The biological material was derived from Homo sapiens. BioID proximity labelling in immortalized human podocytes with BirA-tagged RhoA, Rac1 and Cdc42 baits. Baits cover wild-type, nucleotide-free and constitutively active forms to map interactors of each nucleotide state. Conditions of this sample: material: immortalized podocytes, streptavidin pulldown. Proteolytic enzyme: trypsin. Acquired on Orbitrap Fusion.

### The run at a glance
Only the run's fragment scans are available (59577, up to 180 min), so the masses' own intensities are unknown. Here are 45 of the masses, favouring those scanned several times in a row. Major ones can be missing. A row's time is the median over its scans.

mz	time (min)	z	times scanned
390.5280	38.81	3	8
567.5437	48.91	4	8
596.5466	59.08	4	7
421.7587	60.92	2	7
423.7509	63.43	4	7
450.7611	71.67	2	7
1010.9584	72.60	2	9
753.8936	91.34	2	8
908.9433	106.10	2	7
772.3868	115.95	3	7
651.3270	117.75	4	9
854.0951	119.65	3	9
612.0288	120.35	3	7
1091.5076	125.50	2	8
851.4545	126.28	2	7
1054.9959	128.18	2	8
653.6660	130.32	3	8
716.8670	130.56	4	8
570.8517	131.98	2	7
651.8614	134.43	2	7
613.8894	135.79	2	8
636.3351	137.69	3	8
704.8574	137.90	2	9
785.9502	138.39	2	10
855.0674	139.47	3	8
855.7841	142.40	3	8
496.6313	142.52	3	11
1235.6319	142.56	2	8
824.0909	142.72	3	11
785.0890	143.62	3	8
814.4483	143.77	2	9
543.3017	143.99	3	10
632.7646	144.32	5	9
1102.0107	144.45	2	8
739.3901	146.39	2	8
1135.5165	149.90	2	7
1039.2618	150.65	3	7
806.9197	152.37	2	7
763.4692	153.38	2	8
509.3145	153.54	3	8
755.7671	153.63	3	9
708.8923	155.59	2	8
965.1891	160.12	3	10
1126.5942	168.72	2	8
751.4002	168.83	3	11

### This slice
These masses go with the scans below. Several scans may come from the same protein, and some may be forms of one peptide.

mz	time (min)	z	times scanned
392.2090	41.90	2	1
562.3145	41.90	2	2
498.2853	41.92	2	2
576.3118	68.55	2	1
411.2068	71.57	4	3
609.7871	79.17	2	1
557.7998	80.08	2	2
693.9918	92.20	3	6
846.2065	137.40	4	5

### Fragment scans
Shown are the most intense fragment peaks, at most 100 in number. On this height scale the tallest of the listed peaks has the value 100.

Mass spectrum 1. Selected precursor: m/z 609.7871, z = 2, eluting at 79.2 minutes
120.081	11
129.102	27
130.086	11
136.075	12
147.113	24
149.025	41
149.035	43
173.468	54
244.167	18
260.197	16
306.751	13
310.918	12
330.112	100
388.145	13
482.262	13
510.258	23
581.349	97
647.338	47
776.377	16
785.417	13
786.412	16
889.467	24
Marked peaks: y1 147.113 | y2 260.197 | y6 647.338 | y7 776.377 | y8 889.467 | b3 330.112 | y1-H2O 129.102 | y1-NH3 130.086 | internal-NASD 388.145
Candidates, best first: {"[Gln->pyro-Glu]-QAM[Oxidation]LENASDIK": "99%"}
Protein: ATP-binding cassette sub-family F member 1 (ABCF1, Q8NE71)

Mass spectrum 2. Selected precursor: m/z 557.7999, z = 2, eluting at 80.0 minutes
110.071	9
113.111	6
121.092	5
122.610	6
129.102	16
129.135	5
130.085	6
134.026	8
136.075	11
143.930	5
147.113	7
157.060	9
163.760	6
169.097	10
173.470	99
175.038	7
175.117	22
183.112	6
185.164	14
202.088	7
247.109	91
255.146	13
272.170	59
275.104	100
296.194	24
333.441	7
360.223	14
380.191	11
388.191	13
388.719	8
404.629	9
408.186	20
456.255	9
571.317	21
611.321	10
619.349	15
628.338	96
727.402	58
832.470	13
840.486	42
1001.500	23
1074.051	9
Marked peaks: y1 147.113 | y4 360.223 | y6 571.317 | y7 628.338 | y8 727.402 | y9 840.486 | y10 1001.500 | b2 275.104 | b3 388.191 | y1-H2O 129.102 | y1-NH3 130.085 | y7-NH3 611.321 | a2 247.109
Candidates, best first: {"IC[Carboxymethyl]IVGPNGVGK": "99%"}
Protein: ATP-binding cassette sub-family F member 1 (ABCF1, Q8NE71)

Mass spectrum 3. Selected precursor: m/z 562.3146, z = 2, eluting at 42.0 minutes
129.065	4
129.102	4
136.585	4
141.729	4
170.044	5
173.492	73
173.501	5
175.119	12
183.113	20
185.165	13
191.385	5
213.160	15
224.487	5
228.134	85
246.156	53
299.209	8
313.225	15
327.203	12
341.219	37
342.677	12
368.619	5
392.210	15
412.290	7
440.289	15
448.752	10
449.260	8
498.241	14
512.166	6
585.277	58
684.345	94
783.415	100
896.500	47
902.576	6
Marked peaks: y1 175.119 | y2 246.156 | y4 498.241 | y5 585.277 | y6 684.345 | y6^2 342.677 | y7 783.415 | y7^2 392.210 | y8 896.500 | y8^2 448.752 | b2 129.065 | b3 228.134 | b4 341.219 | b5 440.289 | a4 313.225 | a5 412.290 | internal-VI-CO 185.165 | internal-VI 213.160
Candidates, best first: {"GAVIVVSHDAR": "99%"}
Protein: ATP-binding cassette sub-family F member 1 (ABCF1, Q8NE71)

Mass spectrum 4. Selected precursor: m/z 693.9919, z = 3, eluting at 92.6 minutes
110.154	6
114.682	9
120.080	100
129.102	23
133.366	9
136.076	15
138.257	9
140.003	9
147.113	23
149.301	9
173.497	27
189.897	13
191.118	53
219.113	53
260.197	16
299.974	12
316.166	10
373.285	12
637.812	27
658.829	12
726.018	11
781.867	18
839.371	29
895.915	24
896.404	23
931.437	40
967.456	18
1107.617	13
Marked peaks: y1 147.113 | y2 260.197 | y3 373.285 | y12^2 781.867 | y13^2 839.371 | y14^2 895.915 | y15^2 931.437 | b2 219.113 | y1-H2O 129.102 | a2 191.118 | immonium F 120.080
Candidates, best first: {"FAALDNEEEDK[Carboxymethyl]EEEIIK": "35%", "something unlisted": "65%"}
Protein: ATP-binding cassette sub-family F member 1 (ABCF1, Q8NE71), if the peptide is right

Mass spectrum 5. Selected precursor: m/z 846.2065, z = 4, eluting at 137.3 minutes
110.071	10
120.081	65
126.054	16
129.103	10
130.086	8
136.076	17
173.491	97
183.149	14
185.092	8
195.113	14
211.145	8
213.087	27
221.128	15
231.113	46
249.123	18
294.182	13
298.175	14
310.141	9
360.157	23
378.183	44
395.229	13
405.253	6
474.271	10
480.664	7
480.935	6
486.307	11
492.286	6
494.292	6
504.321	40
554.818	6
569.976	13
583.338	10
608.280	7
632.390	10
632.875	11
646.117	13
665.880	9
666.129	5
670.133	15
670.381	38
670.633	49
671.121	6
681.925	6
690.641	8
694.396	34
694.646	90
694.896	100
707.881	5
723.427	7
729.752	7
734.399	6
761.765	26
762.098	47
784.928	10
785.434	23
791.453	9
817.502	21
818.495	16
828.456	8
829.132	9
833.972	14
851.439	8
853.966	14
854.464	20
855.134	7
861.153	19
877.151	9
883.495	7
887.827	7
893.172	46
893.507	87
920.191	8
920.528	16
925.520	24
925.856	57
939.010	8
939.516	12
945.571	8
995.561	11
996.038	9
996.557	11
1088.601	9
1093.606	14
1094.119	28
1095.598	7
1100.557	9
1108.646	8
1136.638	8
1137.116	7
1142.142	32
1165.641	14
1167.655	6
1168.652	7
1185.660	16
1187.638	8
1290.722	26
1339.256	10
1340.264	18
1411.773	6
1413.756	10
Marked peaks: y2 294.182 | y4 504.321 | y7 817.502 | y8 945.571 | y9^2 554.818 | y10 1165.641 | y12 1413.756 | y14^2 785.434 | y15^2 853.966 | y17^2 939.010 | y18^2 995.561 | y20^2 1093.606 | y21^2 1142.142 | y21^3 761.765 | y22^2 1185.660 | y23^3 828.456 | y24^2 1290.722 | y25^2 1339.256 | y25^3 893.172 | y26^3 925.520 | b2 249.123 | b5 608.280 | y1-H2O 129.103 | y1-NH3 130.086 | y4-H2O 486.307 | b2-H2O 231.113 | b3-H2O 378.183 | a2 221.128 | internal-PDP 310.141 | internal-FPD 360.157 | internal-PPLS 395.229 | internal-PPPL 405.253 | internal-PPPLS 492.286 | immonium H 110.071 | immonium F 120.081 | immonium Y 136.076 | y21^3 isotope 762.098 | y15^2 isotope 854.464 | y25^3 isotope 893.507 | y26^3 isotope 925.856 | y17^2 isotope 939.516
Candidates, best first: {"FTFPDPPPLSPPVLGLHGVTFGYQGQKPLFK": "99%"}
Protein: ATP-binding cassette sub-family F member 1 (ABCF1, Q8NE71)

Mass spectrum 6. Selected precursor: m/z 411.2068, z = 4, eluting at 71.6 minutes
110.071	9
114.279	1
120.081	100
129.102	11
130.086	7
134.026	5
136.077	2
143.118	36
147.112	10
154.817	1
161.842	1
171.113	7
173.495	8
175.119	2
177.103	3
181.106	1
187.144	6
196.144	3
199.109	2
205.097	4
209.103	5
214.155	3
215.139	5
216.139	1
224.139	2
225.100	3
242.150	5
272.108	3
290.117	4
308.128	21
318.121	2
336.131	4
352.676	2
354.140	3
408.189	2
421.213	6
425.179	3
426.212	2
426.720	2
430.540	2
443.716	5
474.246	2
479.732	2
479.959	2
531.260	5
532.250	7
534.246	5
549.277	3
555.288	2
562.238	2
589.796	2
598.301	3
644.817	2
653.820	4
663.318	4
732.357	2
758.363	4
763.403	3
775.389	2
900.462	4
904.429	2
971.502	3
Marked peaks: y1 147.112 | y2 308.128 | y3 421.213 | y4 549.277 | y6 763.403 | y7 900.462 | y8 971.502 | y10^2 598.301 | b2 205.097 | y1-H2O 129.102 | y1-NH3 130.086 | y2-H2O 290.117 | y4-H2O 531.260 | y4-NH3 532.250 | y11-H2O^2 653.820 | a2 177.103 | internal-GL-CO 143.118 | internal-GL 171.113 | internal-TI-CO 187.144 | internal-HA 209.103 | internal-IQ-CO 214.155 | internal-TI 215.139 | internal-SH 225.100 | internal-IQ 242.150 | internal-ESH-H2O 336.131 | internal-ESH 354.140 | internal-ESHA 425.179 | immonium H 110.071 | immonium F 120.081
Candidates, best first: {"FGLESHAHTIQIC[Carboxymethyl]K": "99%"}
Protein: ATP-binding cassette sub-family F member 1 (ABCF1, Q8NE71)

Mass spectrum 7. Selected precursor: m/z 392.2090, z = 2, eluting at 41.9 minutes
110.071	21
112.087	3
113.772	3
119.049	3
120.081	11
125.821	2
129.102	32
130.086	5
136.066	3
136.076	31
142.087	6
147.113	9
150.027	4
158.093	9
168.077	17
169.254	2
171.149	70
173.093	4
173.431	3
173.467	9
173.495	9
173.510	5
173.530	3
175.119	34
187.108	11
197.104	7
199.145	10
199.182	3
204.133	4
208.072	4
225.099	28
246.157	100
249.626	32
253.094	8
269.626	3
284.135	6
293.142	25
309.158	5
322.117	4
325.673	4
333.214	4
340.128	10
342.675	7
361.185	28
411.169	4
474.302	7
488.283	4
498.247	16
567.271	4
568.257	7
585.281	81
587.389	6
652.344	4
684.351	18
Compared with scan 3, this peptide measures about 340.21 Da lighter. Shared peaks include that scan's y1, y2, y4, y5, y6 and y6^2.
Marked peaks: y1 175.119 | y2 246.157 | y3 361.185 | y4 498.247 | y4^2 249.626 | y5 585.281 | y5^2 293.142 | y6 684.351 | y6^2 342.675 | b2 199.145 | y1-NH3 158.093 | y5-H2O 567.271 | y5-NH3 568.257 | y5-H2O^2 284.135 | a2 171.149 | internal-VS 187.108 | internal-SH-CO 197.104 | internal-SH 225.099 | internal-HD 253.094 | internal-SHD-H2O 322.117 | internal-SHD 340.128 | immonium H 110.071 | immonium R-NH3 112.087
Candidates, best first: {"VVSHDAR": "99%"}
Protein: ATP-binding cassette sub-family F member 1 (ABCF1, Q8NE71)

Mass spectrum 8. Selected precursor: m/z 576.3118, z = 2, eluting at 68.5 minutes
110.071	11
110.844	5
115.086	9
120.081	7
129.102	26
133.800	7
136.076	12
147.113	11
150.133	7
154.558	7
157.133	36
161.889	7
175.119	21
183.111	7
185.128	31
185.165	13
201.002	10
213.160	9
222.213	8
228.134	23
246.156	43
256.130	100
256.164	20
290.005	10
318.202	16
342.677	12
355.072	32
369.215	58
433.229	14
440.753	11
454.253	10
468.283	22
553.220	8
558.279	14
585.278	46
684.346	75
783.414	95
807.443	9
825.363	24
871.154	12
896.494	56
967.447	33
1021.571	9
Against scan 3, this peptide measures about 27.99 Da heavier. The peaks in common include scan 3's y1, y2, y5, y6, y6^2, y7 and y8. Shifted by that mass: that scan's b3 to 256.130, b4 to 369.215, b5 to 468.283.
Marked peaks: y1 175.119 | y2 246.156 | y5 585.278 | y6 684.346 | y6^2 342.677 | y7 783.414 | y8 896.494 | b3 256.130 | b4 369.215 | b5 468.283 | a3 228.134 | internal-VI-CO 185.165 | internal-VI 213.160 | immonium H 110.071
Candidates, best first: {"[Formyl]-GAVIVVSHDAR": "85%", "something unlisted": "15%"}
Protein: ATP-binding cassette sub-family F member 1 (ABCF1, Q8NE71)

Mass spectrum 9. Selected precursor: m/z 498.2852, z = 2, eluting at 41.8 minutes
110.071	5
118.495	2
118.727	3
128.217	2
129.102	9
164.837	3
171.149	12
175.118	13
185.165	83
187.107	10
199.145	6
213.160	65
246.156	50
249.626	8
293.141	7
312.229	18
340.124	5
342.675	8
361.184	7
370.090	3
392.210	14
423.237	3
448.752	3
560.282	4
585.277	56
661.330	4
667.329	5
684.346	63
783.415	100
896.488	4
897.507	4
Against scan 3, the neutral mass is about 128.06 Da lighter. The peaks in common include that scan's y2, y5, y6, y6^2, y7, y7^2, y8 and y8^2. Shifted by that mass: that scan's b4 to 213.160 (b2 here), b5 to 312.229 (b3 here).
Marked peaks: y1 175.118 | y2 246.156 | y3 361.184 | y4^2 249.626 | y5 585.277 | y5^2 293.141 | y6 684.346 | y6^2 342.675 | y7 783.415 | y7^2 392.210 | y8 896.488 | y8^2 448.752 | b2 213.160 | b3 312.229 | a2 185.165 | internal-VV-CO 171.149 | internal-VS 187.107 | internal-VV 199.145 | internal-SHD 340.124 | internal-VVSH 423.237 | immonium H 110.071
Candidates, best first: {"VIVVSHDAR": "99%"}
Protein: ATP-binding cassette sub-family F member 1 (ABCF1, Q8NE71)

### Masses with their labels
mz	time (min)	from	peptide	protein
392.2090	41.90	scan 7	VVSHDAR	ABCF1
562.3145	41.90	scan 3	GAVIVVSHDAR	ABCF1
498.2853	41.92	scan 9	VIVVSHDAR	ABCF1
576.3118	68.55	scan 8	[Formyl]-GAVIVVSHDAR	ABCF1
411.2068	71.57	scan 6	FGLESHAHTIQIC[Carboxymethyl]K	ABCF1
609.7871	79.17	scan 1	[Gln->pyro-Glu]-QAM[Oxidation]LENASDIK	ABCF1
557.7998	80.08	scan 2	IC[Carboxymethyl]IVGPNGVGK	ABCF1
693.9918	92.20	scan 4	FAALDNEEEDK[Carboxymethyl]EEEIIK (only a guess)	ABCF1, if the peptide is right
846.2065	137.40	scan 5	FTFPDPPPLSPPVLGLHGVTFGYQGQKPLFK	ABCF1

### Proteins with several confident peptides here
- Scans 1, 2, 3, 5, 6, 7, 8 and 9: 7 peptides of ATP-binding cassette sub-family F member 1 (ABCF1, Q8NE71). These scans cover residues 295-305, 612-642, 654-664, 729-742 and 790-800 of its 845 residues. Scan 4 may belong here too.